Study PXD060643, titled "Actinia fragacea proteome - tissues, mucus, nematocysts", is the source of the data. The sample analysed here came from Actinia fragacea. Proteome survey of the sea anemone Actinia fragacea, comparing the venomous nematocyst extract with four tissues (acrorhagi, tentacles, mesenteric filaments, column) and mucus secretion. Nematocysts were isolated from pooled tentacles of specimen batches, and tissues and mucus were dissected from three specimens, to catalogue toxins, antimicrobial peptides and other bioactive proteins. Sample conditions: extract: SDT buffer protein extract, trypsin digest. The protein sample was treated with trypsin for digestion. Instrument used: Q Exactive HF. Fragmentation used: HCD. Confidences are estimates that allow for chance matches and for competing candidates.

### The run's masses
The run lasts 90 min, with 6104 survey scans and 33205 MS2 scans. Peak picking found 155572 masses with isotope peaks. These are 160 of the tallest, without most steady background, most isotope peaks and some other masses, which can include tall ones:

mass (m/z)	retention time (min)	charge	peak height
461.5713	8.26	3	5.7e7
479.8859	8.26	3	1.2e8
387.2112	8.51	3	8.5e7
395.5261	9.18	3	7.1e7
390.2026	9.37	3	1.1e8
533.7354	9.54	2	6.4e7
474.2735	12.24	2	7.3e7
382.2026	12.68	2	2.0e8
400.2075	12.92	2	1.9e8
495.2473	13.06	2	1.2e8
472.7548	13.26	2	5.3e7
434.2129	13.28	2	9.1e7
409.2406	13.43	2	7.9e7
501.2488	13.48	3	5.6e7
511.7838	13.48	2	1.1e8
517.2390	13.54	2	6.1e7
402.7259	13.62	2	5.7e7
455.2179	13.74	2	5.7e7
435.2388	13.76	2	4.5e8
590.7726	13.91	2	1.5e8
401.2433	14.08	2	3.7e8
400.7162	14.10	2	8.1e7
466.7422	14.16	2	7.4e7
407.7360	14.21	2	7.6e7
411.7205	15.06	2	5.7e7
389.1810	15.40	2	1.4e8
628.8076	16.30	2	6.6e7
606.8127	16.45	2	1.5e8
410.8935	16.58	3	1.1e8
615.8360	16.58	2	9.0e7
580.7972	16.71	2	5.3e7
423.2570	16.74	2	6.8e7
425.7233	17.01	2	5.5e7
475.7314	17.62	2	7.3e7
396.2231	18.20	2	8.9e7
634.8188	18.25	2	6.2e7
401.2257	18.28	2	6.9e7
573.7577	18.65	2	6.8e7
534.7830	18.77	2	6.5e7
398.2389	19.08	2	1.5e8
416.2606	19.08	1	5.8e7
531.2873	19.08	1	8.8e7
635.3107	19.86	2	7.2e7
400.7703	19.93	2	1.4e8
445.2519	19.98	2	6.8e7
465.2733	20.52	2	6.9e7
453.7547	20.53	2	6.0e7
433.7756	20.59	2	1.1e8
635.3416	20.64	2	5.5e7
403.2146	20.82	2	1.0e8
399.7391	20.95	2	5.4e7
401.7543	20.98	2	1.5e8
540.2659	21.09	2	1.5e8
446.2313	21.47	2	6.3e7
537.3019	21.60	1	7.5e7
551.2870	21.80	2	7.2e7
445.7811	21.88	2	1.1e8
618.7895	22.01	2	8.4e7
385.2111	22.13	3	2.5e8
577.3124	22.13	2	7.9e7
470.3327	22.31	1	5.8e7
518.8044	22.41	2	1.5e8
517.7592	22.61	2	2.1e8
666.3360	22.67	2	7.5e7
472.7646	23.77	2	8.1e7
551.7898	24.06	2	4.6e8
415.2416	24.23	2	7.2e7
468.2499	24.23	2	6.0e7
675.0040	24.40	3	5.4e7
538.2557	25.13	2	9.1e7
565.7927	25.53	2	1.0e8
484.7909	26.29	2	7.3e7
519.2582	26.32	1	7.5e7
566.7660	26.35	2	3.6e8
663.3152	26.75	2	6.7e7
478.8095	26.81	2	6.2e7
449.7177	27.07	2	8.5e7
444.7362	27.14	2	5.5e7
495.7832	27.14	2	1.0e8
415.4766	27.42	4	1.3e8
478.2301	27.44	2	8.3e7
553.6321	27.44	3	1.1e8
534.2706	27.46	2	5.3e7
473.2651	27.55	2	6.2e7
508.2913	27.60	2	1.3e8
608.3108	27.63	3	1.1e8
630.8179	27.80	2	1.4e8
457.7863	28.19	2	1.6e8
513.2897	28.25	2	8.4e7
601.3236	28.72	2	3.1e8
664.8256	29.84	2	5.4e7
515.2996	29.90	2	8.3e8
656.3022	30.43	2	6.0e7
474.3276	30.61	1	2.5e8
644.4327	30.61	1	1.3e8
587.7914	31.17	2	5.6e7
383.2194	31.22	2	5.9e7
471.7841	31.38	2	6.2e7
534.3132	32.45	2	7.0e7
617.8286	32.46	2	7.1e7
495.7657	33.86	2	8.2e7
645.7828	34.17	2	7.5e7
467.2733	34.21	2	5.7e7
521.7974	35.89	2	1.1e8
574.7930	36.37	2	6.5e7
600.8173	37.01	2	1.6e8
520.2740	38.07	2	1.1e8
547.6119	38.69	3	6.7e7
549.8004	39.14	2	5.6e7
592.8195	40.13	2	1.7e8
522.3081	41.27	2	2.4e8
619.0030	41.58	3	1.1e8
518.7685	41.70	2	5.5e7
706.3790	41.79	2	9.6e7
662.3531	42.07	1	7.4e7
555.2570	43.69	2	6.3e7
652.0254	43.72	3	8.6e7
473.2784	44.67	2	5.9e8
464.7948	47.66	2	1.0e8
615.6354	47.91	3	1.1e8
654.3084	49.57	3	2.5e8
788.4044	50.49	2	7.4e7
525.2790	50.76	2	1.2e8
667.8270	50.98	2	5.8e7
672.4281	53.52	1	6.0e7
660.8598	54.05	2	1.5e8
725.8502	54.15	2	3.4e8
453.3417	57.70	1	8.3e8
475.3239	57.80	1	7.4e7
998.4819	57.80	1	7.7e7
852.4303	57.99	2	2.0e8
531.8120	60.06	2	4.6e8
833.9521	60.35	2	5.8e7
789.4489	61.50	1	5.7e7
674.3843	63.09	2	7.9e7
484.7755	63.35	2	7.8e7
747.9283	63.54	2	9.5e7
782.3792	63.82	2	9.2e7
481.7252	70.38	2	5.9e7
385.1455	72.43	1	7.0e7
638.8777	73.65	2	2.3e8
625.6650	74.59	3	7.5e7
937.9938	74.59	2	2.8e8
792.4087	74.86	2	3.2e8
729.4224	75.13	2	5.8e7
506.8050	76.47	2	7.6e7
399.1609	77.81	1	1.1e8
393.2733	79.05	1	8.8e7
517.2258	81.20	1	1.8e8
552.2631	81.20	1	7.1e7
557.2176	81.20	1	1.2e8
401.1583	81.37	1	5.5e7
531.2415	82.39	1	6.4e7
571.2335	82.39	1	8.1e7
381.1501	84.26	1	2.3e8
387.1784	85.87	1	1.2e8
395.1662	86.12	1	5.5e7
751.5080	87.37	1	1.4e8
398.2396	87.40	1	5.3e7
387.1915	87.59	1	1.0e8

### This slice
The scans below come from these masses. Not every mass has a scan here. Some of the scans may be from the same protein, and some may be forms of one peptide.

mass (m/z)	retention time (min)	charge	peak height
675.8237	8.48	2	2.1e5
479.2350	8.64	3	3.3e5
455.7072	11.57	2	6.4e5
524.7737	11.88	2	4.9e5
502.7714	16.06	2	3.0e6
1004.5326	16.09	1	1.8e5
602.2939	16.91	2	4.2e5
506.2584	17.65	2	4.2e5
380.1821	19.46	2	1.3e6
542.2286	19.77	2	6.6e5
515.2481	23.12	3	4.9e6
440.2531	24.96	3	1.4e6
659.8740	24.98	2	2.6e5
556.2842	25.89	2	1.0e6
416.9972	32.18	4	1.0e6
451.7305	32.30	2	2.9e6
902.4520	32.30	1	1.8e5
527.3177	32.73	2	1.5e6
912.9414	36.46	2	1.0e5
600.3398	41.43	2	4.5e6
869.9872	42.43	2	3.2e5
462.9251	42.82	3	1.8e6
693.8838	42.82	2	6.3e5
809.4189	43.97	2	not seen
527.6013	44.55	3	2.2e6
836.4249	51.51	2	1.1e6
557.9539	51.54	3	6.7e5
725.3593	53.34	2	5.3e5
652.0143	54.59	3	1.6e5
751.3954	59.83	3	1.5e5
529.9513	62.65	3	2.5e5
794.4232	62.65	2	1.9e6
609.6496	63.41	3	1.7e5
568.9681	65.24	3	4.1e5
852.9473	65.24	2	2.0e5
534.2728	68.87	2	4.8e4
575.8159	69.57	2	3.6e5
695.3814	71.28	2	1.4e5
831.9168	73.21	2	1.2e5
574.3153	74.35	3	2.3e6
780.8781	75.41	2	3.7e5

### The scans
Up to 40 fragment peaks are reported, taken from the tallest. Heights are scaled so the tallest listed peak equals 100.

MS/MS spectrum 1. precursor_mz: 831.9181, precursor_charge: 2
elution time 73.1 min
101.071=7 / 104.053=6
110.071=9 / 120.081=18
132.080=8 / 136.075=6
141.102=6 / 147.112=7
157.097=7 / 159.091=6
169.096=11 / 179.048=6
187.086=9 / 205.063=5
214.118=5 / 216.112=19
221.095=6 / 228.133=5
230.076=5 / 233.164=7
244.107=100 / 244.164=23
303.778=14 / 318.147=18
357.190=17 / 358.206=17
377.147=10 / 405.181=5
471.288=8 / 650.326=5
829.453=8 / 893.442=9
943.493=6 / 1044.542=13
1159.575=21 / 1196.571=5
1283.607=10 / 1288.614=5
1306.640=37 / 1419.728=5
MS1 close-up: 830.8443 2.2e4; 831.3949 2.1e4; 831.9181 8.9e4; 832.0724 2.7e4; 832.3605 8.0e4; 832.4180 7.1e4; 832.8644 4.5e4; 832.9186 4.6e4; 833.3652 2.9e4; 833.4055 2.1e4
Candidate sequences:
#1 GWIFDTNNMLLNPK, probability 99%
Fragment assignments:
- 104.05: imm M
- 120.08: imm F
- 147.11: y1
- 159.09: imm W
- 216.11: a2
- 228.13: internal LN
- 244.11: b2
- 244.16: y2
- 357.19: b3
- 358.21: y3
- 471.29: y4
- 829.45: y7
- 943.49: y8
- 1044.54: y9
- 1159.58: y10
- 1288.61: b11-17
- 1306.64: y11
- 1419.73: y12

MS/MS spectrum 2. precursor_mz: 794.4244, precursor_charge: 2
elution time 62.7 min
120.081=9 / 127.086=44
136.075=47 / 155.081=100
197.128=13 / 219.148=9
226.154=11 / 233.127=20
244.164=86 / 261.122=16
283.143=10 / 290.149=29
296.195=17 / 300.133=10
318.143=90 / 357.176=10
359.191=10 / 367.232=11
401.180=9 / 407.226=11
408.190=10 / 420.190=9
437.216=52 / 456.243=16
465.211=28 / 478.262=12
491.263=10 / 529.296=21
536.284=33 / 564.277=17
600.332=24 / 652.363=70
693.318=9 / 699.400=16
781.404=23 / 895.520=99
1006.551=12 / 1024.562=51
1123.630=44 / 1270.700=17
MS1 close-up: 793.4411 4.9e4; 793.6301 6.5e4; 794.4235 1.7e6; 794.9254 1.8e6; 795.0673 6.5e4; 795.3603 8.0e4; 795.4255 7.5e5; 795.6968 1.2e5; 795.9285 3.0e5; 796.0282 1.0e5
Candidate sequences:
#1 GPYFVEPVVAGLDPK, probability 99%
Fragment assignments:
- 120.08: imm F
- 127.09: a2
- 136.08: imm Y
- 155.08: b2
- 197.13: internal PV
- 226.15: y2-18
- 233.13: internal PY-28
- 244.16: y2
- 261.12: internal PY
- 290.15: a3
- 296.20: internal PVV
- 300.13: b3-18
- 318.14: b3
- 357.18: internal AGLD
- 359.19: y3
- 367.23: internal PVVA
- 408.19: internal PYF
- 437.22: a4
- 465.21: b4
- 529.30: y5
- 536.28: a5
- 564.28: b5
- 600.33: y6
- 693.32: b6
- 699.40: y7
- 895.52: y9
- 1006.55: y10-18
- 1024.56: y10
- 1123.63: y11
- 1270.70: y12

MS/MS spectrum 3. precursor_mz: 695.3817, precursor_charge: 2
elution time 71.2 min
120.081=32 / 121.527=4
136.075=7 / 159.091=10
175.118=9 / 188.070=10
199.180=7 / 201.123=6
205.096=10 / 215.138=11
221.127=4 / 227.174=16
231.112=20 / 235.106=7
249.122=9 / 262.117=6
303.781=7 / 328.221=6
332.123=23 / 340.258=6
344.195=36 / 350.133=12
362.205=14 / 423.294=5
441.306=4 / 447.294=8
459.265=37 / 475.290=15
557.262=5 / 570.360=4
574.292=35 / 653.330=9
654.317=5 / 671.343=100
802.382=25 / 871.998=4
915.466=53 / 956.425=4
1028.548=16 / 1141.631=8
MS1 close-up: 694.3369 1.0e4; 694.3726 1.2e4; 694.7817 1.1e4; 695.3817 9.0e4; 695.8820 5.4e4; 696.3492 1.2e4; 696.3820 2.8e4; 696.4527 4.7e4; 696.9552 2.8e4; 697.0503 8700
Candidate sequences:
#1 FTLLLMPN(deam)GNIR, probability 98%
Fragment assignments:
- 120.08: imm F
- 175.12: y1
- 199.18: internal LL-28
- 215.14: internal TL
- 221.13: a2
- 227.17: internal LL
- 231.11: b2-18
- 249.12: b2
- 328.22: internal TLL
- 340.26: internal LLL
- 344.20: b3-18
- 362.21: b3
- 441.31: internal TLLL
- 447.29: a4
- 459.27: y4
- 475.29: b4
- 557.26: y5-17
- 570.36: b5-18
- 574.29: y5
- 654.32: y6-17
- 671.34: y6
- 802.38: y7
- 915.47: y8
- 1028.55: y9
- 1141.63: y10

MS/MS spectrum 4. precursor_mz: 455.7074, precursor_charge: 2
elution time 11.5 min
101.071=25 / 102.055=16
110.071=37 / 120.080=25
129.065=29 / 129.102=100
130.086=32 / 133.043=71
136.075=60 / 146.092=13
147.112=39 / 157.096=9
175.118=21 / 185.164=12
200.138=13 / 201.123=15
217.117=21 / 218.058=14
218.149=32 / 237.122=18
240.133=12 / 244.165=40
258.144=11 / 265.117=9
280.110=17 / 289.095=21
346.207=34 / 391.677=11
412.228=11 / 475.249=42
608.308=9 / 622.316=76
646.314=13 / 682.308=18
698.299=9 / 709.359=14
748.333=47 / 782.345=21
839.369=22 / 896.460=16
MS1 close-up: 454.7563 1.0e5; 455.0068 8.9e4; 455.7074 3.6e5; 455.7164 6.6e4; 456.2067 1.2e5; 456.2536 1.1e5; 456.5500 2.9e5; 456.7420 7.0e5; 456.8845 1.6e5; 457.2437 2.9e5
Candidate sequences:
#1 AGC(cam)FEGAAK, probability 99%
Fragment assignments:
- 101.07: a2
- 102.06: imm E
- 120.08: imm F
- 129.07: b2
- 129.10: y1-18
- 130.09: y1-17
- 133.04: imm C(cam)
- 147.11: y1
- 200.14: y2-18
- 201.12: y2-17
- 218.06: internal GC(cam)
- 218.15: y2
- 289.10: b3
- 346.21: y4
- 391.68: y7^2
- 475.25: y5
- 622.32: y6
- 782.35: y7
- 839.37: y8

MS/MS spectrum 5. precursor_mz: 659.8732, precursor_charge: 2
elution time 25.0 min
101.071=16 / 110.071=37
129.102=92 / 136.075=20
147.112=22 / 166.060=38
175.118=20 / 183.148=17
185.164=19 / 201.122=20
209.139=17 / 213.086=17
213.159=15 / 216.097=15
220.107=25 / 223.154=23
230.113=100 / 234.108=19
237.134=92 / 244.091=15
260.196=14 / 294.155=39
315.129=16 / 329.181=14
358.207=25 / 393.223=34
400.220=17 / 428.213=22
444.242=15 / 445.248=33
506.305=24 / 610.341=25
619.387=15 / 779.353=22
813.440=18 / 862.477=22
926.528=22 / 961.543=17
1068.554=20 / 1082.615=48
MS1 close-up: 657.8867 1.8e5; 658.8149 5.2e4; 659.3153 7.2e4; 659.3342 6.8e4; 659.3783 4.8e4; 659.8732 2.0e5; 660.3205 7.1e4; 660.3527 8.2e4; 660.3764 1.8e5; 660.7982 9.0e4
Candidate sequences:
#1 VHGVILEGGVKPN, probability 99%
Fragment assignments:
- 110.07: imm H
- 185.16: internal VI-28
- 209.14: a2
- 213.09: y2-17
- 213.16: internal VI
- 230.11: y2
- 237.13: b2
- 244.09: internal EGG
- 294.16: b3
- 358.21: y3
- 393.22: b4
- 506.31: b5
- 610.34: y12^2
- 619.39: b6
- 813.44: y8
- 862.48: b9
- 926.53: y9
- 961.54: b10
- 1082.62: y11

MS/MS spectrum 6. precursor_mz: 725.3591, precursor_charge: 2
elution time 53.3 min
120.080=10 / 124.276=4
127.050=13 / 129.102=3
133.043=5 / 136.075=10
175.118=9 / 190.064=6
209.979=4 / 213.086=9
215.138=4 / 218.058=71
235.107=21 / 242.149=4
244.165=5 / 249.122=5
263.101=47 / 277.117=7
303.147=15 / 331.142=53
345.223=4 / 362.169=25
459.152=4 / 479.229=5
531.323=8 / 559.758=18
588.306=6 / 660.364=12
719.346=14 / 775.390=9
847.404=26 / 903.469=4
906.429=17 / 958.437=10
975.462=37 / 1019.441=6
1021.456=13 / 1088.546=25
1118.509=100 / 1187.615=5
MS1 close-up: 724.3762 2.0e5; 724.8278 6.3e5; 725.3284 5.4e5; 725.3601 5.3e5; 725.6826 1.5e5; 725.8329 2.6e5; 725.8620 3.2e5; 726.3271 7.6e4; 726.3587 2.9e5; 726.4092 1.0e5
Candidate sequences:
#1 DFVIQQMNEAVR, probability 98%
Fragment assignments:
- 120.08: imm F
- 175.12: y1
- 235.11: a2
- 263.10: b2
- 345.22: y3
- 362.17: b3
- 479.23: y8-18^2
- 588.31: y5
- 719.35: y6
- 847.40: y7
- 958.44: b8-18
- 975.46: y8
- 1088.55: y9
- 1187.62: y10

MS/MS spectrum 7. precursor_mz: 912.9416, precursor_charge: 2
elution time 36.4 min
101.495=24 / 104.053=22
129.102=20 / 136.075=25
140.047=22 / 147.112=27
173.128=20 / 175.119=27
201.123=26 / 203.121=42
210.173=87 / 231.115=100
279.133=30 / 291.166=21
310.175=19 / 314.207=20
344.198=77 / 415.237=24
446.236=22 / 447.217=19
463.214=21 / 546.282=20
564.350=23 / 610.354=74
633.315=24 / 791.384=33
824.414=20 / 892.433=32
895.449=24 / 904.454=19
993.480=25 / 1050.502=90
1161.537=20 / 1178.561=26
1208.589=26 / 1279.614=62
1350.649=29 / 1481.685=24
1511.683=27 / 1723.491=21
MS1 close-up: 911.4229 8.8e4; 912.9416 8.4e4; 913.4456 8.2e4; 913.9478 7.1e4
Candidate sequences:
#1 MVLMATQGTTGTSVNDAK, probability 99%
Fragment assignments:
- 104.05: imm M
- 129.10: y1-18
- 147.11: y1
- 201.12: y2-17
- 203.12: a2
- 231.12: b2
- 344.20: b3
- 415.24: internal VLMA
- 447.22: y4
- 633.32: y6
- 791.38: y8
- 892.43: y9
- 993.48: y10
- 1050.50: y11
- 1161.54: y12-17
- 1178.56: y12
- 1350.65: y14
- 1481.69: y15

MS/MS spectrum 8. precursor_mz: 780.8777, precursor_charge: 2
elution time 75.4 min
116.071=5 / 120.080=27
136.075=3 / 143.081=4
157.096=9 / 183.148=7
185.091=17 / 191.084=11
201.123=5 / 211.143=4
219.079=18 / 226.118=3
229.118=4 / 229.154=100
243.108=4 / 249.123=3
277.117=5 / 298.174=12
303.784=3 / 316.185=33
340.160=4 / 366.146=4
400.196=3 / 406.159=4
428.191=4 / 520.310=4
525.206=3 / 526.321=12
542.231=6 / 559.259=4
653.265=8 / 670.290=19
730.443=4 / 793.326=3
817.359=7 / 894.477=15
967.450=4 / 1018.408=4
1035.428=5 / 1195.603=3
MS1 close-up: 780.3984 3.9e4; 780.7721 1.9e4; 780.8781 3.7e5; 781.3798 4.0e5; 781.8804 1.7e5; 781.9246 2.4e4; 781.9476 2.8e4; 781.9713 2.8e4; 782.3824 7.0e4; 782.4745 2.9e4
Candidate sequences:
#1 SMFPSGWNQPISPL, probability 90%
Fragment assignments:
- 120.08: imm F
- 157.10: internal PS-28
- 185.09: internal PS
- 191.08: a2
- 201.12: internal IS
- 211.14: y2-18
- 219.08: b2
- 226.12: internal QP
- 229.15: y2
- 243.11: internal NQ
- 298.17: y3-18
- 316.19: y3
- 340.16: internal NQP
- 366.15: b3
- 428.19: internal PSGW
- 526.32: y5
- 542.23: internal PSGWN
- 670.29: internal PSGWNQ
- 793.33: b7
- 1018.41: b9-17
- 1035.43: b9
- 1195.60: y11

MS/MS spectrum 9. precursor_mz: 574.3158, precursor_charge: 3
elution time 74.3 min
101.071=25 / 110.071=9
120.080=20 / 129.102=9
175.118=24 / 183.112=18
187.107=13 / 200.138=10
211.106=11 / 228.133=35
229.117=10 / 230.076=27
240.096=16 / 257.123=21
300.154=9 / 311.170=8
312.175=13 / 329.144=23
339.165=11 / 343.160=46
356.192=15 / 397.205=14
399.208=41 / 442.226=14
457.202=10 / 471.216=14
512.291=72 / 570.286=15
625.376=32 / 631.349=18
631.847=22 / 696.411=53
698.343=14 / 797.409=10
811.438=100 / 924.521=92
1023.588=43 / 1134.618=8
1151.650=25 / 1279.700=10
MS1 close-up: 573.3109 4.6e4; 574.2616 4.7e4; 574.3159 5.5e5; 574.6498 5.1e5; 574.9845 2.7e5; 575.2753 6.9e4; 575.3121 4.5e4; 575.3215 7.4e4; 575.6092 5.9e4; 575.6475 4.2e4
Candidate sequences: no reliable match

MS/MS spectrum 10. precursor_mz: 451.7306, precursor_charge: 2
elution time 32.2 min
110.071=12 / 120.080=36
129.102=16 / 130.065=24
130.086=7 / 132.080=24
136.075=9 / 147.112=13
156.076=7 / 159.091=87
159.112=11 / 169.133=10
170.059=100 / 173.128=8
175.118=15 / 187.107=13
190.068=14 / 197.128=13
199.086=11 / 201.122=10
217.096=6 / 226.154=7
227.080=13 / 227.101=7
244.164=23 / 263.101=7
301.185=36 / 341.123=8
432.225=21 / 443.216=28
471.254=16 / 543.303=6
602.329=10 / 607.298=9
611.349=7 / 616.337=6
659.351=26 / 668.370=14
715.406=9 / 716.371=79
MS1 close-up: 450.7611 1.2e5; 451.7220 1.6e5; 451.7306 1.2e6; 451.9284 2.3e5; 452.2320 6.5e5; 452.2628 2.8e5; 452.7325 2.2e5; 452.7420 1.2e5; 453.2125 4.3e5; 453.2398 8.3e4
Candidate sequences:
#1 WGGGIMGPK, probability 99%
Fragment assignments:
- 129.10: y1-18
- 130.09: y1-17
- 147.11: y1
- 159.09: imm W
- 226.15: y2-18
- 244.16: y2
- 301.19: y3
- 432.23: y4
- 443.22: prec-17^2
- 602.33: y6
- 659.35: y7
- 716.37: y8

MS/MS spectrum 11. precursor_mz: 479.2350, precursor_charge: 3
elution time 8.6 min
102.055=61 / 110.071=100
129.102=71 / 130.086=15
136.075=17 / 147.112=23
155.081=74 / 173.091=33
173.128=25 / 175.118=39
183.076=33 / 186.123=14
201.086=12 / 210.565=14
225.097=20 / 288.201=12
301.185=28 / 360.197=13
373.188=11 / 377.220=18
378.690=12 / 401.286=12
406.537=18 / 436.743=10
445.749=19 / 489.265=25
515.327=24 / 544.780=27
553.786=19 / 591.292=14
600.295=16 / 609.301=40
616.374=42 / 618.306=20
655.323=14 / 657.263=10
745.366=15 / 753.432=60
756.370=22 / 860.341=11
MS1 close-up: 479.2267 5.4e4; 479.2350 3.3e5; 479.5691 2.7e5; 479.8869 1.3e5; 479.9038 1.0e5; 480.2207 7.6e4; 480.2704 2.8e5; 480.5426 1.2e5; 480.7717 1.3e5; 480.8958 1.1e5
Candidate sequences:
#1 EAEESHHTNIIR, probability 99%
Fragment assignments:
- 102.06: a1
- 110.07: imm H
- 173.09: a2
- 175.12: y1
- 183.08: b2-18
- 201.09: b2
- 225.10: internal SH
- 288.20: y2
- 377.22: y6^2
- 401.29: y3
- 436.74: y7-18^2
- 445.75: y7^2
- 489.27: y8^2
- 515.33: y4
- 544.78: y9-18^2
- 553.79: y9^2
- 609.30: y10-18^2
- 616.37: y5
- 618.31: y10^2
- 753.43: y6

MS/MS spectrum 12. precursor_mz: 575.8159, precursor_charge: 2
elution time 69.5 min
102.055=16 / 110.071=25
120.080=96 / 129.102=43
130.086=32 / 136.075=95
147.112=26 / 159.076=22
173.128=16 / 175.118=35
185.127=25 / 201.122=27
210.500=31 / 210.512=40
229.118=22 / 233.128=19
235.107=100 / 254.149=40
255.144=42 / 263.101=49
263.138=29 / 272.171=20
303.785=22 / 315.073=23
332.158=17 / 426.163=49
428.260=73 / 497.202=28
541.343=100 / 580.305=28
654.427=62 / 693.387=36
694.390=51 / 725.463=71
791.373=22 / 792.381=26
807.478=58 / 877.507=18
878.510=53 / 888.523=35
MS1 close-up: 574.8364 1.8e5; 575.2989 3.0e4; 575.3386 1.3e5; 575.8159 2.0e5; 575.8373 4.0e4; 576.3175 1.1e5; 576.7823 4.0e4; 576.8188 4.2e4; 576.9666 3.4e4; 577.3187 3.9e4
Candidate sequences:
#1 DFYAILGVPR, probability 99%
Fragment assignments:
- 120.08: imm F
- 136.08: imm Y
- 175.12: y1
- 185.13: internal AI
- 235.11: a2
- 254.15: internal GVP
- 255.14: y2-17
- 263.10: b2
- 272.17: y2
- 426.16: b3
- 428.26: y4
- 497.20: b4
- 541.34: y5
- 654.43: y6
- 725.46: y7
- 888.52: y8

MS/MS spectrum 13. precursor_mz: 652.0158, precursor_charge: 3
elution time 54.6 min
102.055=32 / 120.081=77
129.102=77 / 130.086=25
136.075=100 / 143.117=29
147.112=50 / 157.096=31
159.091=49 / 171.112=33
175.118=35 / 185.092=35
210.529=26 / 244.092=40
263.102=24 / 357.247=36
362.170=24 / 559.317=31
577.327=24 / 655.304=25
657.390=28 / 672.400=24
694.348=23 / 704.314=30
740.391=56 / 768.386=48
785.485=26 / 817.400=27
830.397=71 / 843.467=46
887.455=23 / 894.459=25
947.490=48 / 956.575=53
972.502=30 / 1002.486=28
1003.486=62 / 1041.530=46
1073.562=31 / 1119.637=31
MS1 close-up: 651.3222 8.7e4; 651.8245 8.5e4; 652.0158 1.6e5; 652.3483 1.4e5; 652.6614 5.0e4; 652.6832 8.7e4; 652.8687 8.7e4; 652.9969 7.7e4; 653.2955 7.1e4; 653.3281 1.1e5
Candidate sequences:
#1 KYEFSILTEWDGKPIK, probability 99%
Fragment assignments:
- 102.06: imm E
- 120.08: imm F
- 129.10: y1-18
- 130.09: y1-17
- 136.08: imm Y
- 147.11: y1
- 159.09: imm W
- 357.25: y3
- 655.30: b5
- 657.39: y6
- 740.39: a6
- 768.39: b6
- 843.47: y7
- 972.50: y8
- 1073.56: y9

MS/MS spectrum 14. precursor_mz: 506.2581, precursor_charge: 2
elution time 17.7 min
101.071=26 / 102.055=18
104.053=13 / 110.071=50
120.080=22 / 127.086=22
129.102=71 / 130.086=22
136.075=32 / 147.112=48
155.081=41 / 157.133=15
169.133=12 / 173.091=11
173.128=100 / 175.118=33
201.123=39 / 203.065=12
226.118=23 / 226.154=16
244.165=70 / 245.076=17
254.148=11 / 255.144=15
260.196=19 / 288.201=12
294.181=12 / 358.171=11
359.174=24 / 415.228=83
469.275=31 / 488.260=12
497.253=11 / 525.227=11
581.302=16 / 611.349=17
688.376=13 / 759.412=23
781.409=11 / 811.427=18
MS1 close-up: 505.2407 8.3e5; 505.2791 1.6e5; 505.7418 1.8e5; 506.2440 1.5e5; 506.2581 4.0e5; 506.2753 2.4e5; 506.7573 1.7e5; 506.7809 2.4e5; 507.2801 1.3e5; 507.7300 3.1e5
Candidate sequences:
#1 QGDELPQPK, probability 70%
Fragment assignments:
- 101.07: a1
- 102.06: imm E
- 129.10: y1-18
- 130.09: y1-17
- 147.11: y1
- 226.15: y2-18
- 244.17: y2
- 469.28: y4
- 497.25: prec-18^2
- 525.23: b5-18

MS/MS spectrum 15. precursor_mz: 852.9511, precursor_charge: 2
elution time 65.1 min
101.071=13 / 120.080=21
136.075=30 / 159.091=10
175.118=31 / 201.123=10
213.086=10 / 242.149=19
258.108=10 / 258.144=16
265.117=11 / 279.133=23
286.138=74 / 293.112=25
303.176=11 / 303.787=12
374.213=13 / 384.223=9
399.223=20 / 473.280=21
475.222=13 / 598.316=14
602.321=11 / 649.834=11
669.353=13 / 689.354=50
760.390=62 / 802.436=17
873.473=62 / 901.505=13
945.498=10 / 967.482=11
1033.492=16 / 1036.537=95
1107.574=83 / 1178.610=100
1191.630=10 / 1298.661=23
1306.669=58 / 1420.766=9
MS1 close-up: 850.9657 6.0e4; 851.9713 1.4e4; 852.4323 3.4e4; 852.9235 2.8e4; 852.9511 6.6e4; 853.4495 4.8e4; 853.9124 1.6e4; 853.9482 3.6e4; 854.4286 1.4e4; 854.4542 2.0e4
Candidate sequences:
#1 ADVLQAAYLASEVAQR, probability 99%
Fragment assignments:
- 101.07: imm Q
- 136.08: imm Y
- 175.12: y1
- 242.15: internal LQ
- 258.14: a3
- 286.14: b3
- 303.18: y2
- 374.21: y3
- 384.22: internal LQAA
- 399.22: b4
- 473.28: y4
- 598.32: b6
- 602.32: y5
- 669.35: b7
- 689.35: y6
- 760.39: y7
- 873.47: y8
- 945.50: b9
- 1036.54: y9
- 1107.57: y10
- 1178.61: y11
- 1306.67: y12

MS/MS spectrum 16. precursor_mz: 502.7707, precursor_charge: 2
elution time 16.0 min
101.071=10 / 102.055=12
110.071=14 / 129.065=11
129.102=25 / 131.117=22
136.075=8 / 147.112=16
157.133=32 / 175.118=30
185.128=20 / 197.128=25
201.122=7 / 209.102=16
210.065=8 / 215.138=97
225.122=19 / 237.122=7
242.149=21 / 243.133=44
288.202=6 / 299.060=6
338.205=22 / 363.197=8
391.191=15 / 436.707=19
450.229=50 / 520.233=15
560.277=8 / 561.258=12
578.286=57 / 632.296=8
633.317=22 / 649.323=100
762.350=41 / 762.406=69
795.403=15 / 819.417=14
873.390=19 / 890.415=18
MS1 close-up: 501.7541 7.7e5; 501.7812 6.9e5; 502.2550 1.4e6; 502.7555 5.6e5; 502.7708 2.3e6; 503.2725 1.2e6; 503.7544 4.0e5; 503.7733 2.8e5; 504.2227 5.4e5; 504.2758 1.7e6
Candidate sequences:
#1 EILAQSTSR, probability 99%
Fragment assignments:
- 101.07: imm Q
- 102.06: a1
- 157.13: internal LA-28
- 175.12: y1
- 185.13: internal LA
- 215.14: a2
- 225.12: b2-18
- 243.13: b2
- 338.21: b3-18
- 363.20: y3
- 450.23: y4
- 560.28: y5-18
- 561.26: y5-17
- 578.29: y5
- 632.30: y6-17
- 649.32: y6
- 762.41: y7

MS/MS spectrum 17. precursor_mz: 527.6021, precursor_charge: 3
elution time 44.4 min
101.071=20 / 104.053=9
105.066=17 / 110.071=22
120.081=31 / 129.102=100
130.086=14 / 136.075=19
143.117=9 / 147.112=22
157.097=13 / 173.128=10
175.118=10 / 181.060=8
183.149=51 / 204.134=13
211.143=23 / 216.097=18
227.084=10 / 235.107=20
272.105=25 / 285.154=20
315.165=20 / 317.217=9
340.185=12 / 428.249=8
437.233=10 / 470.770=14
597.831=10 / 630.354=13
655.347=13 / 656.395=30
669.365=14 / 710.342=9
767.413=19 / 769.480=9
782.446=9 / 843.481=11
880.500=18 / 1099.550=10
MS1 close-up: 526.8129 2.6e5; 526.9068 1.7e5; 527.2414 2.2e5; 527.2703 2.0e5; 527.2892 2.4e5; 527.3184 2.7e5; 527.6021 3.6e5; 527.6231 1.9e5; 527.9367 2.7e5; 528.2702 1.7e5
Candidate sequences:
#1 C(pyrocam)KPIEGMLSHQLGK, probability 75%
Fragment assignments:
- 101.07: imm Q
- 104.05: imm M
- 110.07: imm H
- 129.10: y1-18
- 130.09: y1-17
- 147.11: y1
- 204.13: y2
- 272.11: b2
- 317.22: y3
- 340.19: internal PIE
- 428.25: y4-17
- 437.23: y12^3
- 655.35: y12^2
- 669.37: y6
- 782.45: y7
- 1099.55: y10

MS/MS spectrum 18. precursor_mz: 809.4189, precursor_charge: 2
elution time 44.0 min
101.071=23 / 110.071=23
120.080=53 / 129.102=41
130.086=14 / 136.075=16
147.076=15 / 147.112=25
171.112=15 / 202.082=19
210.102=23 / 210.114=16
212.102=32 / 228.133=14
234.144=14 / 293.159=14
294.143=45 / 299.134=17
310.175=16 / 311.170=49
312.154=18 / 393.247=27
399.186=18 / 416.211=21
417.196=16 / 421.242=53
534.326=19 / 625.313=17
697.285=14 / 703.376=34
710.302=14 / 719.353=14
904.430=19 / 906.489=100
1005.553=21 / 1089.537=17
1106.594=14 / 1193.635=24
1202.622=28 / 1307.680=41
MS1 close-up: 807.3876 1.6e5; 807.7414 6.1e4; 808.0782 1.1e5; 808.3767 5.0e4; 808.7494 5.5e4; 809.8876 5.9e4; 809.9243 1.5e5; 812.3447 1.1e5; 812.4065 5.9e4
Candidate sequences:
#1 STQVIELQSQLDEK, probability 85%
Fragment assignments:
- 101.07: imm Q
- 129.10: y1-18
- 130.09: y1-17
- 147.11: y1
- 299.13: b3-18
- 399.19: b4-17
- 416.21: b4
- 719.35: y6
- 1089.54: y9
- 1202.62: y10

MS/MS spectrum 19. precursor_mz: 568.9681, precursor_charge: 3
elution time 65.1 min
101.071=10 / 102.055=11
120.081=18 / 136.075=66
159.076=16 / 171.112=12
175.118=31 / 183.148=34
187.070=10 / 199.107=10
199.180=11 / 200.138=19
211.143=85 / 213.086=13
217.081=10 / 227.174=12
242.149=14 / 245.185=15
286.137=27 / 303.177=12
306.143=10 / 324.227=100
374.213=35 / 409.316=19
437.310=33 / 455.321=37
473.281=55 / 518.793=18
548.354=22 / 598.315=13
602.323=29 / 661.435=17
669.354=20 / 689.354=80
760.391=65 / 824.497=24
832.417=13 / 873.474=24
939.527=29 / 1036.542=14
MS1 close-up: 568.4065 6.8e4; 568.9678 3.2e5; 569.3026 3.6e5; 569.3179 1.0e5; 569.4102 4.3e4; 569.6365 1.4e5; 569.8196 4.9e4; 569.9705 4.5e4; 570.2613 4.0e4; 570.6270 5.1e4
Same neutral mass as scan 15, at another charge and at about the same time. The peaks in common include scan 15's y2, y3, y4, y5, y6, y7, y8 and y9.
Candidate sequences:
#1 ADVLQAAYLASEVAQR, probability 99%
Fragment assignments:
- 101.07: imm Q
- 102.06: imm E
- 136.08: imm Y
- 159.08: a2
- 171.11: internal VA
- 175.12: y1
- 187.07: b2
- 217.08: internal SE
- 242.15: internal LQ
- 286.14: b3
- 303.18: y2
- 306.14: internal AAY
- 374.21: y3
- 473.28: y4
- 598.32: b6
- 602.32: y5
- 669.35: b7
- 689.35: y6
- 760.39: y7
- 832.42: b8
- 873.47: y8
- 1036.54: y9

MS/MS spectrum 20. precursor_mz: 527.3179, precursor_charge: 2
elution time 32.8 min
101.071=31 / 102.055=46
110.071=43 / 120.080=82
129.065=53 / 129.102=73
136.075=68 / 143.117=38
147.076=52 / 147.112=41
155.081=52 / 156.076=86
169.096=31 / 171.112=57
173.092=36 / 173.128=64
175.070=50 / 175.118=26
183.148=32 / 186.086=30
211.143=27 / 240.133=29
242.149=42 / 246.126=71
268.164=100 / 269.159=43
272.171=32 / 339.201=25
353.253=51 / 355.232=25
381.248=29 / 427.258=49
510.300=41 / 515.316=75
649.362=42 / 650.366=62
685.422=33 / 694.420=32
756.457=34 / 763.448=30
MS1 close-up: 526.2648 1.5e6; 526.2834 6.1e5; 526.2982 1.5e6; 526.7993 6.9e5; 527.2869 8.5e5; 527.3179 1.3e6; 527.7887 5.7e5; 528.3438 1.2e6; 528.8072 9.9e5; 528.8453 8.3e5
Candidate sequences: none found

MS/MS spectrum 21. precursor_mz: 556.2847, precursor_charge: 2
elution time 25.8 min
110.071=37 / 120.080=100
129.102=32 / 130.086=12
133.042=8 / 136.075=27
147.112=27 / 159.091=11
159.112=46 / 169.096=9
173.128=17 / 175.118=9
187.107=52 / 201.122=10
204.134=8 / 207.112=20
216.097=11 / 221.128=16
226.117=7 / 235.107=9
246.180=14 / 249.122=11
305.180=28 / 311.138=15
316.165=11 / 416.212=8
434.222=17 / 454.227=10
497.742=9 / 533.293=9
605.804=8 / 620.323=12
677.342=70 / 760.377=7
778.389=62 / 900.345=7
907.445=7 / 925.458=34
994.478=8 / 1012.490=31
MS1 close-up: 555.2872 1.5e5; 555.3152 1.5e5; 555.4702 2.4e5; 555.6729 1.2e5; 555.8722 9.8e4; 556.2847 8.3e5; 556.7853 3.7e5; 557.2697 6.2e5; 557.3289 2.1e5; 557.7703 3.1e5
Candidate sequences:
#1 VSFTGSVETGK, probability 99%
Fragment assignments:
- 120.08: imm F
- 129.10: y1-18
- 130.09: y1-17
- 147.11: y1
- 159.11: a2
- 169.10: b2-18
- 187.11: b2
- 204.13: y2
- 207.11: internal SF-28
- 221.13: internal FT-28
- 235.11: internal SF
- 249.12: internal FT
- 305.18: y3
- 316.17: b3-18
- 416.21: y4-18
- 434.22: y4
- 454.23: y9-18^2
- 497.74: y10-18^2
- 533.29: y5
- 620.32: y6
- 677.34: y7
- 760.38: y8-18
- 778.39: y8
- 907.45: y9-18
- 925.46: y9
- 994.48: y10-18
- 1012.49: y10

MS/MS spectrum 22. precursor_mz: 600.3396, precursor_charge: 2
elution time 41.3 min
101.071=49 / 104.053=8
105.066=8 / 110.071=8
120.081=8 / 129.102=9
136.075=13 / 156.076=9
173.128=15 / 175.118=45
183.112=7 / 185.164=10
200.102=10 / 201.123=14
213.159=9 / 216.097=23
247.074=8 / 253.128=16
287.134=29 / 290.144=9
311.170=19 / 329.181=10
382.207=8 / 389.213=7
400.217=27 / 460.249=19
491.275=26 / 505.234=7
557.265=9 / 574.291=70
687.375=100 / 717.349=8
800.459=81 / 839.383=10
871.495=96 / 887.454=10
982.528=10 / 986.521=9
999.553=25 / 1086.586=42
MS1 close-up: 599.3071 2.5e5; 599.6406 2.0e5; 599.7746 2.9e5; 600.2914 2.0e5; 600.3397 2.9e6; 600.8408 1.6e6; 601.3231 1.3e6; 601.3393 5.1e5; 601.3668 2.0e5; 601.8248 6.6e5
Candidate sequences:
#1 ISQALLNAVDR, probability 99%
Fragment assignments:
- 101.07: imm Q
- 173.13: a2
- 175.12: y1
- 183.11: b2-18
- 200.10: internal QA
- 201.12: b2
- 216.10: internal SQ
- 287.13: internal SQA
- 290.14: y2
- 311.17: b3-18
- 329.18: b3
- 382.21: b4-18
- 389.21: y3
- 400.22: b4
- 460.25: y4
- 491.28: y9-18^2
- 557.27: y5-17
- 574.29: y5
- 687.38: y6
- 800.46: y7
- 871.50: y8
- 982.53: y9-17
- 999.55: y9
- 1086.59: y10

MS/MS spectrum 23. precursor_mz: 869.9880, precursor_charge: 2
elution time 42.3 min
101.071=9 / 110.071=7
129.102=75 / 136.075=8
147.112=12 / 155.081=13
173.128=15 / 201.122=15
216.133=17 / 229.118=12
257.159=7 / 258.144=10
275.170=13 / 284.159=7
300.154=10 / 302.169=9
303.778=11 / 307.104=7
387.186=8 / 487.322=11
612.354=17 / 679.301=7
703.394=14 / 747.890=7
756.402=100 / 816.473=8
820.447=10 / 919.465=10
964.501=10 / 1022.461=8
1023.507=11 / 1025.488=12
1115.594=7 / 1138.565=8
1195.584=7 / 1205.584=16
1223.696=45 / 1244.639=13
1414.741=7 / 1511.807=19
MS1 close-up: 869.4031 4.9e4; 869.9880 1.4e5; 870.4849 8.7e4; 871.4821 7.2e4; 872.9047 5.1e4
Candidate sequences:
#1 VKPGIENNAITDLVQK, probability 99%
Fragment assignments:
- 101.07: imm Q
- 129.10: y1-18
- 147.11: y1
- 257.16: y2-18
- 258.14: y2-17
- 275.17: y2
- 300.15: internal GIE
- 487.32: y4
- 703.39: y6
- 747.89: y14-17^2
- 756.40: y14^2
- 816.47: y7
- 820.45: y15^2
- 1115.59: y10
- 1244.64: y11
- 1414.74: y13
- 1511.81: y14

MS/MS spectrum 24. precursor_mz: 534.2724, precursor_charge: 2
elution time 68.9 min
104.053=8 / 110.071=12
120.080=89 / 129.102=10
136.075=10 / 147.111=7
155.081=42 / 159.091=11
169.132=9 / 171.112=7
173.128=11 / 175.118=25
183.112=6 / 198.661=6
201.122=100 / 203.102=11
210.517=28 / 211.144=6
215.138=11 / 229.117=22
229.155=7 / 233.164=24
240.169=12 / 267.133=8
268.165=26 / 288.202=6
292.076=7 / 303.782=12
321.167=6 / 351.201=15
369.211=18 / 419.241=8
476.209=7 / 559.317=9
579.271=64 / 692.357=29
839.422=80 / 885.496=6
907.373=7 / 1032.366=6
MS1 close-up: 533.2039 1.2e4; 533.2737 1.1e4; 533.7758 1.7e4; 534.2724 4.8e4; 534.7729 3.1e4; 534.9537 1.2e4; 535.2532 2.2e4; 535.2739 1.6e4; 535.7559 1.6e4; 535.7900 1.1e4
Candidate sequences:
#1 DIFLC(cam)MLR, probability 95%
Fragment assignments:
- 104.05: imm M
- 120.08: imm F
- 175.12: y1
- 201.12: a2
- 229.12: b2
- 288.20: y2
- 292.08: internal C(cam)M
- 419.24: y3
- 579.27: y4
- 692.36: y5
- 839.42: y6

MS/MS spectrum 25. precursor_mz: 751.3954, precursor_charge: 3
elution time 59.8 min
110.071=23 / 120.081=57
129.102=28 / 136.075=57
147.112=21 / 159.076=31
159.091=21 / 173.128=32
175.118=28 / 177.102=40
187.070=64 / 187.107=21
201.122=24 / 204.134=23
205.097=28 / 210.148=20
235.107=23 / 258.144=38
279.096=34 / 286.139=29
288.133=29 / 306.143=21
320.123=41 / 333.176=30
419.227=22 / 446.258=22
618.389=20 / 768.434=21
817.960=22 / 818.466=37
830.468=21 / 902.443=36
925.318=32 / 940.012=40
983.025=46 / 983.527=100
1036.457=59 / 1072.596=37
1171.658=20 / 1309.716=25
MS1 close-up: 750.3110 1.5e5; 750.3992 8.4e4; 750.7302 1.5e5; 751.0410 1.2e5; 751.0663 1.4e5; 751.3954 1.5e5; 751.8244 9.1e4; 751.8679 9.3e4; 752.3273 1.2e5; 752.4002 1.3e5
Candidate sequences:
#1 DAVSGWGAVVHVIEPDKITTR isolated at M+2, probability 90%
Fragment assignments:
- 110.07: imm H
- 159.08: a2
- 159.09: imm W
- 175.12: y1
- 187.07: b2
- 258.14: a3
- 286.14: b3
- 618.39: y5
- 817.96: y15^2
- 818.47: y15^2+i
- 830.47: y7
- 983.03: y18^2
- 983.53: y18^2+i
- 1072.60: y9
- 1171.66: y10

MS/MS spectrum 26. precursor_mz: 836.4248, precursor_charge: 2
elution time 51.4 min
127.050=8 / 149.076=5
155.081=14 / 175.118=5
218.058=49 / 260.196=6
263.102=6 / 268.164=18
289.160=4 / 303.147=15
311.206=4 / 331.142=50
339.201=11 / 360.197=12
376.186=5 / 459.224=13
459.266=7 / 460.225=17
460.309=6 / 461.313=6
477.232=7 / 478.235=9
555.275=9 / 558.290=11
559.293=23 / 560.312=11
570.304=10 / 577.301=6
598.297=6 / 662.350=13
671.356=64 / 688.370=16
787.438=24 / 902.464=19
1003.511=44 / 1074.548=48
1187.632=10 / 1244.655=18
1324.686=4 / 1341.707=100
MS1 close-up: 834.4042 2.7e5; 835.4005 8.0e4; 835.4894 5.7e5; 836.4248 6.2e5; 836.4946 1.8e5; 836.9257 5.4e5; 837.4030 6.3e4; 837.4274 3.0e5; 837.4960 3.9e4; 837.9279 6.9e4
Candidate sequences:
#1 C(cam)GLPGLATDVQTVANR, probability 99%
Fragment assignments:
- 155.08: internal PG
- 175.12: y1
- 218.06: b2
- 268.16: internal GLP
- 289.16: y2
- 303.15: a3
- 331.14: b3
- 339.20: internal PGLA
- 360.20: y3
- 459.27: y4
- 555.28: internal PGLATD
- 560.31: y5
- 570.30: a6
- 598.30: b6
- 662.35: y13-18^2
- 671.36: y13^2
- 688.37: y6
- 787.44: y7
- 902.46: y8
- 1003.51: y9
- 1074.55: y10
- 1187.63: y11
- 1244.66: y12
- 1324.69: y13-17
- 1341.71: y13

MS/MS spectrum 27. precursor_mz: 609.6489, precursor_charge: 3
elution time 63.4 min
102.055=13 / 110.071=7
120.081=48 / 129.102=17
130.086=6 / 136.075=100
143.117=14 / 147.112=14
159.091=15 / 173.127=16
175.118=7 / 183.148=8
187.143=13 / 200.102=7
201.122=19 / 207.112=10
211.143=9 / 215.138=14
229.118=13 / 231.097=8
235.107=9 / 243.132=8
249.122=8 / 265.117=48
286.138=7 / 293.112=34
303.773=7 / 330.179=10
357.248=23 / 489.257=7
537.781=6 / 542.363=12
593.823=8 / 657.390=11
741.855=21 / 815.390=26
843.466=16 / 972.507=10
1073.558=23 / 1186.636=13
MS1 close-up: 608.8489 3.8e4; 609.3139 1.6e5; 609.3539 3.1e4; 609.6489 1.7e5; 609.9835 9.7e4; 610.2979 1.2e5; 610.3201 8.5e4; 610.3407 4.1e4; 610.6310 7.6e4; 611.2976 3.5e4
Candidate sequences:
#1 YEFSILTEWDGKPIK isolated at M+1, probability 99%
Fragment assignments:
- 102.06: imm E
- 120.08: imm F
- 129.10: y1-18
- 130.09: y1-17
- 136.08: imm Y
- 147.11: y1
- 159.09: imm W
- 173.13: internal SI-28
- 183.15: internal PI-28
- 187.14: internal LT-28
- 201.12: internal SI
- 207.11: internal FS-28
- 211.14: internal PI
- 215.14: internal LT
- 231.10: internal TE
- 235.11: internal FS
- 265.12: a2
- 293.11: b2
- 357.25: y3
- 542.36: y5
- 593.82: y10^2
- 657.39: y6
- 843.47: y7
- 972.51: y8
- 1073.56: y9
- 1186.64: y10

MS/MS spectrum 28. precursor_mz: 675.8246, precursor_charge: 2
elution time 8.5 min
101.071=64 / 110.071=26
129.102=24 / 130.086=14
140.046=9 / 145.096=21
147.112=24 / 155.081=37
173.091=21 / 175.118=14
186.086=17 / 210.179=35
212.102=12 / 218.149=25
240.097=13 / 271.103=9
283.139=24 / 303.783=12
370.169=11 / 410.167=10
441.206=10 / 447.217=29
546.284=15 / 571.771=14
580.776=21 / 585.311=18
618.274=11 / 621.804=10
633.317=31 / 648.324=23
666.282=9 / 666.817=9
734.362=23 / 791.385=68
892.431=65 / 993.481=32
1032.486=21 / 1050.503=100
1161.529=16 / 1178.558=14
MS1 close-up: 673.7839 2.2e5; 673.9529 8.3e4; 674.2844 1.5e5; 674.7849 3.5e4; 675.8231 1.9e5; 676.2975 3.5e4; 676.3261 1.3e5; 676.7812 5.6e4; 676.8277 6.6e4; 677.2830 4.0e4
Against scan 7, the neutral mass is about 474.23 Da lighter. Shared peaks include scan 7's y1, y4, y6, y8, y9, y10, y11 and y12.
Candidate sequences:
#1 ATQGTTGTSVNDAK, probability 99%
Fragment assignments:
- 101.07: imm Q
- 129.10: y1-18
- 130.09: y1-17
- 145.10: a2
- 147.11: y1
- 155.08: b2-18
- 173.09: b2
- 186.09: internal QG
- 218.15: y2
- 283.14: b3-18
- 441.21: b5-18
- 447.22: y4
- 546.28: y5
- 580.78: y12-18^2
- 633.32: y6
- 666.82: prec-18^2
- 734.36: y7
- 791.39: y8
- 892.43: y9
- 993.48: y10
- 1032.49: y11-18
- 1050.50: y11
- 1161.53: y12-17
- 1178.56: y12

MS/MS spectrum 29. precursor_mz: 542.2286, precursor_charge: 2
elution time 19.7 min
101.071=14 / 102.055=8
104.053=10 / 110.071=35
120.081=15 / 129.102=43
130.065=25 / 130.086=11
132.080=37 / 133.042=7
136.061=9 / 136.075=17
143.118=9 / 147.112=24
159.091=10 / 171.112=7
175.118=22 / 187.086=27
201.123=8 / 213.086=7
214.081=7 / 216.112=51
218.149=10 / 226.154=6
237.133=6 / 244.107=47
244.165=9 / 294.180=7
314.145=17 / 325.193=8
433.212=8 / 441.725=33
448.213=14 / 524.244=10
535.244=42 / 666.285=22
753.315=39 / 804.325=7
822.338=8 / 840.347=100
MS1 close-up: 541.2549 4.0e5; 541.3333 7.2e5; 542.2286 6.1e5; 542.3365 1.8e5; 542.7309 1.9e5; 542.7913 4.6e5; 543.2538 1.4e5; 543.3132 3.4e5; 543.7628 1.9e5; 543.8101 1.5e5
Candidate sequences:
#1 GWSSMSGSER, probability 99%
Fragment assignments:
- 102.06: imm E
- 104.05: imm M
- 159.09: imm W
- 175.12: y1
- 216.11: a2
- 244.11: b2
- 448.21: y4
- 535.24: y5
- 666.29: y6
- 753.32: y7
- 822.34: y8-18
- 840.35: y8

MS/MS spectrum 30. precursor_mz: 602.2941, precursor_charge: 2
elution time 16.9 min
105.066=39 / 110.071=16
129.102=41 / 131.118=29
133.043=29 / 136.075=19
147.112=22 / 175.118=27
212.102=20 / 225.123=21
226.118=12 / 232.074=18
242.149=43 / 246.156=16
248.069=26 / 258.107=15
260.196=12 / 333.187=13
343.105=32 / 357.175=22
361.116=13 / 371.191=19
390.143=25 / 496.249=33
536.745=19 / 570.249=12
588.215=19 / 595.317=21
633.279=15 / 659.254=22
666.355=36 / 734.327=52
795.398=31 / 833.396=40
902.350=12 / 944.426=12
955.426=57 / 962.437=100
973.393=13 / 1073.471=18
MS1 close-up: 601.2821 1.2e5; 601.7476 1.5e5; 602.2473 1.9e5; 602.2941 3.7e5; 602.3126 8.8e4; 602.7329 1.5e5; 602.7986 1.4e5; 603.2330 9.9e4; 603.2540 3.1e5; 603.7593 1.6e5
Candidate sequences:
#1 IQEVTEEEAR, probability 99%
Fragment assignments:
- 175.12: y1
- 225.12: b2-17
- 242.15: b2
- 246.16: y2
- 357.18: internal QEV
- 371.19: b3
- 536.75: y9-18^2
- 633.28: y5
- 734.33: y6
- 833.40: y7
- 944.43: y8-18
- 962.44: y8
- 1073.47: y9-17

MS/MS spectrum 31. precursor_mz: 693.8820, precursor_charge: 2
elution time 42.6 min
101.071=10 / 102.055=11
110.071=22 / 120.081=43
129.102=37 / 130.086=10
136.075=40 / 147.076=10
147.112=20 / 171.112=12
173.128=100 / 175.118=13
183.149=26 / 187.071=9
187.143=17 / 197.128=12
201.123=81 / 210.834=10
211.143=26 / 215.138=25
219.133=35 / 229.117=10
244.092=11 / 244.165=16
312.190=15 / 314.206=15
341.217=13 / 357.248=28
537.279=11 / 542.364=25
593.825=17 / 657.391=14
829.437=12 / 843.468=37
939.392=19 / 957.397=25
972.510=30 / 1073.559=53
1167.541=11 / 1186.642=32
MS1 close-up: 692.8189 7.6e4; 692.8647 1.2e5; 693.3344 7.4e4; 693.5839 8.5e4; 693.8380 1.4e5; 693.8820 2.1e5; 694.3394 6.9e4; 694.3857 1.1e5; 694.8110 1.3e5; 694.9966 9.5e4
Against scan 13, this peptide measures about 567.28 Da lighter. Shared peaks include that scan's y1, y3, y6, y7, y8 and y9.
Candidate sequences:
#1 SILTEWDGKPIK, probability 99%
Fragment assignments:
- 102.06: imm E
- 129.10: y1-18
- 130.09: y1-17
- 147.11: y1
- 173.13: a2
- 183.15: internal PI-28
- 187.14: internal LT-28
- 197.13: internal LT-18
- 201.12: b2
- 211.14: internal PI
- 215.14: internal LT
- 314.21: b3
- 357.25: y3
- 537.28: y9^2
- 542.36: y5
- 593.83: y10^2
- 657.39: y6
- 843.47: y7
- 972.51: y8
- 1073.56: y9
- 1186.64: y10

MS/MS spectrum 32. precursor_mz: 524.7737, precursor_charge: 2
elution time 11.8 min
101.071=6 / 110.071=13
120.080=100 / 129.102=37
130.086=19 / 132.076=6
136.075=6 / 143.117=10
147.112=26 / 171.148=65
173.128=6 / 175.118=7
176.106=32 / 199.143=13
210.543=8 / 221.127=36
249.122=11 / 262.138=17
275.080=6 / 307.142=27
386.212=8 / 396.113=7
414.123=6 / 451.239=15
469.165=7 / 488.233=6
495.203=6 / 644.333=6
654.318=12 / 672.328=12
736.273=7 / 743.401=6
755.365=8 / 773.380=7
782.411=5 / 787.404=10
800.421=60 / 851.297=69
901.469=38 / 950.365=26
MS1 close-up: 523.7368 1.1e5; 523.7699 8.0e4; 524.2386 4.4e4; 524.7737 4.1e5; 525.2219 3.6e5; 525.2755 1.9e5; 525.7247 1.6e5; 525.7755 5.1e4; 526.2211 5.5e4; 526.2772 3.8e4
Candidate sequences:
#1 FTGVRPEDK, probability 99%
Fragment assignments:
- 120.08: imm F
- 129.10: y1-18
- 130.09: y1-17
- 147.11: y1
- 221.13: a2
- 249.12: b2
- 262.14: y2
- 451.24: y8^2
- 488.23: y4
- 644.33: y5
- 743.40: y6
- 782.41: y7-18
- 787.40: b7
- 800.42: y7
- 901.47: y8

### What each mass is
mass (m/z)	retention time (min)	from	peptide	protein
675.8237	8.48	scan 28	ATQGTTGTSVNDAK	Catenin alpha-2-like (A0A6P8IB19)
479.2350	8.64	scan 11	EAEESHHTNIIR	Nucleoprotein TPR-like (A0A6P8HFI8)
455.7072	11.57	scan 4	AGC(cam)FEGAAK	a variant or close relative of Peptidase M20 domain-containing protein 2 (A0A6P8IWG2)
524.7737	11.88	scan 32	FTGVRPEDK	60S ribosomal protein L7a (A0A6P8I3M9)
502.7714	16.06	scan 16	EILAQSTSR	Proliferation-associated protein 2G4-like (A0A6P8HDR9)
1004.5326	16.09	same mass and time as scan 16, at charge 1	EILAQSTSR	Proliferation-associated protein 2G4-like (A0A6P8HDR9)
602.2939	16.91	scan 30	IQEVTEEEAR	Nuclear migration protein nudC (A0A6P8HF53)
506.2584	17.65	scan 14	QGDELPQPK (uncertain)	LOW QUALITY PROTEIN: atlastin-2-like (A0A6P8HQY9), if the peptide is right
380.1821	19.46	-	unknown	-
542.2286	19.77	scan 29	GWSSMSGSER	4-trimethylaminobutyraldehyde dehydrogenase-like (A0A6P8IE98)
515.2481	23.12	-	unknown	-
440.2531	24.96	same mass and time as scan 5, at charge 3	VHGVILEGGVKPN	Peptidase M20 domain-containing protein 2 (A0A6P8IWG2)
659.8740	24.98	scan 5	VHGVILEGGVKPN	Peptidase M20 domain-containing protein 2 (A0A6P8IWG2)
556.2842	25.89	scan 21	VSFTGSVETGK	4-trimethylaminobutyraldehyde dehydrogenase-like (A0A6P8IE98)
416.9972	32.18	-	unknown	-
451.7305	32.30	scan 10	WGGGIMGPK	60S ribosomal protein L7a (A0A6P8I3M9)
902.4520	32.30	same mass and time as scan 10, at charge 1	WGGGIMGPK	60S ribosomal protein L7a (A0A6P8I3M9)
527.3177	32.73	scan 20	unknown	-
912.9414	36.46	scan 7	MVLMATQGTTGTSVNDAK	Catenin alpha-2-like (A0A6P8IB19)
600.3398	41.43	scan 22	ISQALLNAVDR	Proteasome subunit beta (A0A6P8HVM2)
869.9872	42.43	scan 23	VKPGIENNAITDLVQK	Proliferation-associated protein 2G4-like (A0A6P8HDR9)
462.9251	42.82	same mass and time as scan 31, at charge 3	SILTEWDGKPIK	Uncharacterized protein LOC116292208 isoform X1 (A0A6P8HRL9)
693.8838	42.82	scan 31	SILTEWDGKPIK	Uncharacterized protein LOC116292208 isoform X1 (A0A6P8HRL9)
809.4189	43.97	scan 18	STQVIELQSQLDEK	Nucleoprotein TPR-like (A0A6P8HFI8)
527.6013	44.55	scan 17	C(pyrocam)KPIEGMLSHQLGK (uncertain)	Proliferation-associated protein 2G4-like (A0A6P8HDR9), if the peptide is right
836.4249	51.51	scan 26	C(cam)GLPGLATDVQTVANR	Proteasome subunit beta (A0A6P8HVM2)
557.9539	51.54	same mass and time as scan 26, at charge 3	C(cam)GLPGLATDVQTVANR	Proteasome subunit beta (A0A6P8HVM2)
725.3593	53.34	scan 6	DFVIQQMNEAVR	Catenin alpha-2-like (A0A6P8IB19)
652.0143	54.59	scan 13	KYEFSILTEWDGKPIK	Uncharacterized protein LOC116292208 isoform X1 (A0A6P8HRL9)
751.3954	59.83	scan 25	DAVSGWGAVVHVIEPDKITTR isolated at M+2	Proteasome subunit beta (A0A6P8HVM2)
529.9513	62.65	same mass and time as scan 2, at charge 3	GPYFVEPVVAGLDPK	Proteasome subunit beta (A0A6P8HVM2)
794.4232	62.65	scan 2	GPYFVEPVVAGLDPK	Proteasome subunit beta (A0A6P8HVM2)
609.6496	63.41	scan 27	YEFSILTEWDGKPIK isolated at M+1	Uncharacterized protein LOC116292208 isoform X1 (A0A6P8HRL9)
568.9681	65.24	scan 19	ADVLQAAYLASEVAQR	Proliferation-associated protein 2G4-like (A0A6P8HDR9)
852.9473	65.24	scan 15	ADVLQAAYLASEVAQR	Proliferation-associated protein 2G4-like (A0A6P8HDR9)
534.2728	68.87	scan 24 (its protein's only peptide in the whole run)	DIFLC(cam)MLR	CCR4-NOT transcription complex subunit 1 (A0A6P8HR61) (rests on one peptide)
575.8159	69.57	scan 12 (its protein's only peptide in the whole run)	DFYAILGVPR	DnaJ homolog subfamily B member 11-like (A0A6P8IKS8) (rests on one peptide)
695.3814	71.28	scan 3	FTLLLMPN(deam)GNIR	Proliferation-associated protein 2G4-like (A0A6P8HDR9)
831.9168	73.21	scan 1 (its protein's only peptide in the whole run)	GWIFDTNNMLLNPK	COP9 signalosome complex subunit 8-like (A0A6P8IY16) (rests on one peptide)
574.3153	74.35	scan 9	unknown	-
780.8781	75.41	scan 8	SMFPSGWNQPISPL	Uncharacterized protein LOC116292208 isoform X1 (A0A6P8HRL9)

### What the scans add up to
- Scans 2, 22, 25 and 26: 4 peptides of Proteasome subunit beta (LOC116295665, A0A6P8HVM2, Actinia tenebrosa). These scans cover residues 51-66, 101-115 and 167-198 of its 205 residues.
- Scans 3, 15, 16, 19 and 23: 4 peptides of Proliferation-associated protein 2G4-like (LOC116288113, A0A6P8HDR9, Actinia tenebrosa). These scans cover residues 181-196, 198-213, 361-372 and 396-404 of its 430 residues. Scan 17 may belong here too.
- Scans 4 and 5: 2 peptides of Peptidase M20 domain-containing protein 2 (LOC116304721, A0A6P8IWG2, Actinia tenebrosa) or of its close relatives.
- Scans 6, 7 and 28: 3 peptides of Catenin alpha-2-like (LOC116299831, A0A6P8IB19, Actinia tenebrosa). These scans cover residues 248-259 and 912-929 of its 1272 residues.
- Scans 8, 13, 27 and 31: 4 peptides of Uncharacterized protein LOC116292208 isoform X1 (LOC116292208, A0A6P8HRL9, Actinia tenebrosa). These scans cover residues 779-794 and 954-967 of its 972 residues.
- Scans 10 and 32: 2 peptides of 60S ribosomal protein L7a (LOC116298215, A0A6P8I3M9, Actinia tenebrosa). These scans cover residues 204-212 and 237-245 of its 263 residues.
- Scans 11 and 18: 2 peptides of Nucleoprotein TPR-like (LOC116291516, A0A6P8HFI8, Actinia tenebrosa). These scans cover residues 177-190 and 802-813 of its 923 residues.
- Scans 21 and 29: 2 peptides of 4-trimethylaminobutyraldehyde dehydrogenase-like (LOC116300320, A0A6P8IE98, Actinia tenebrosa). These scans cover residues 88-97 and 252-262 of its 520 residues.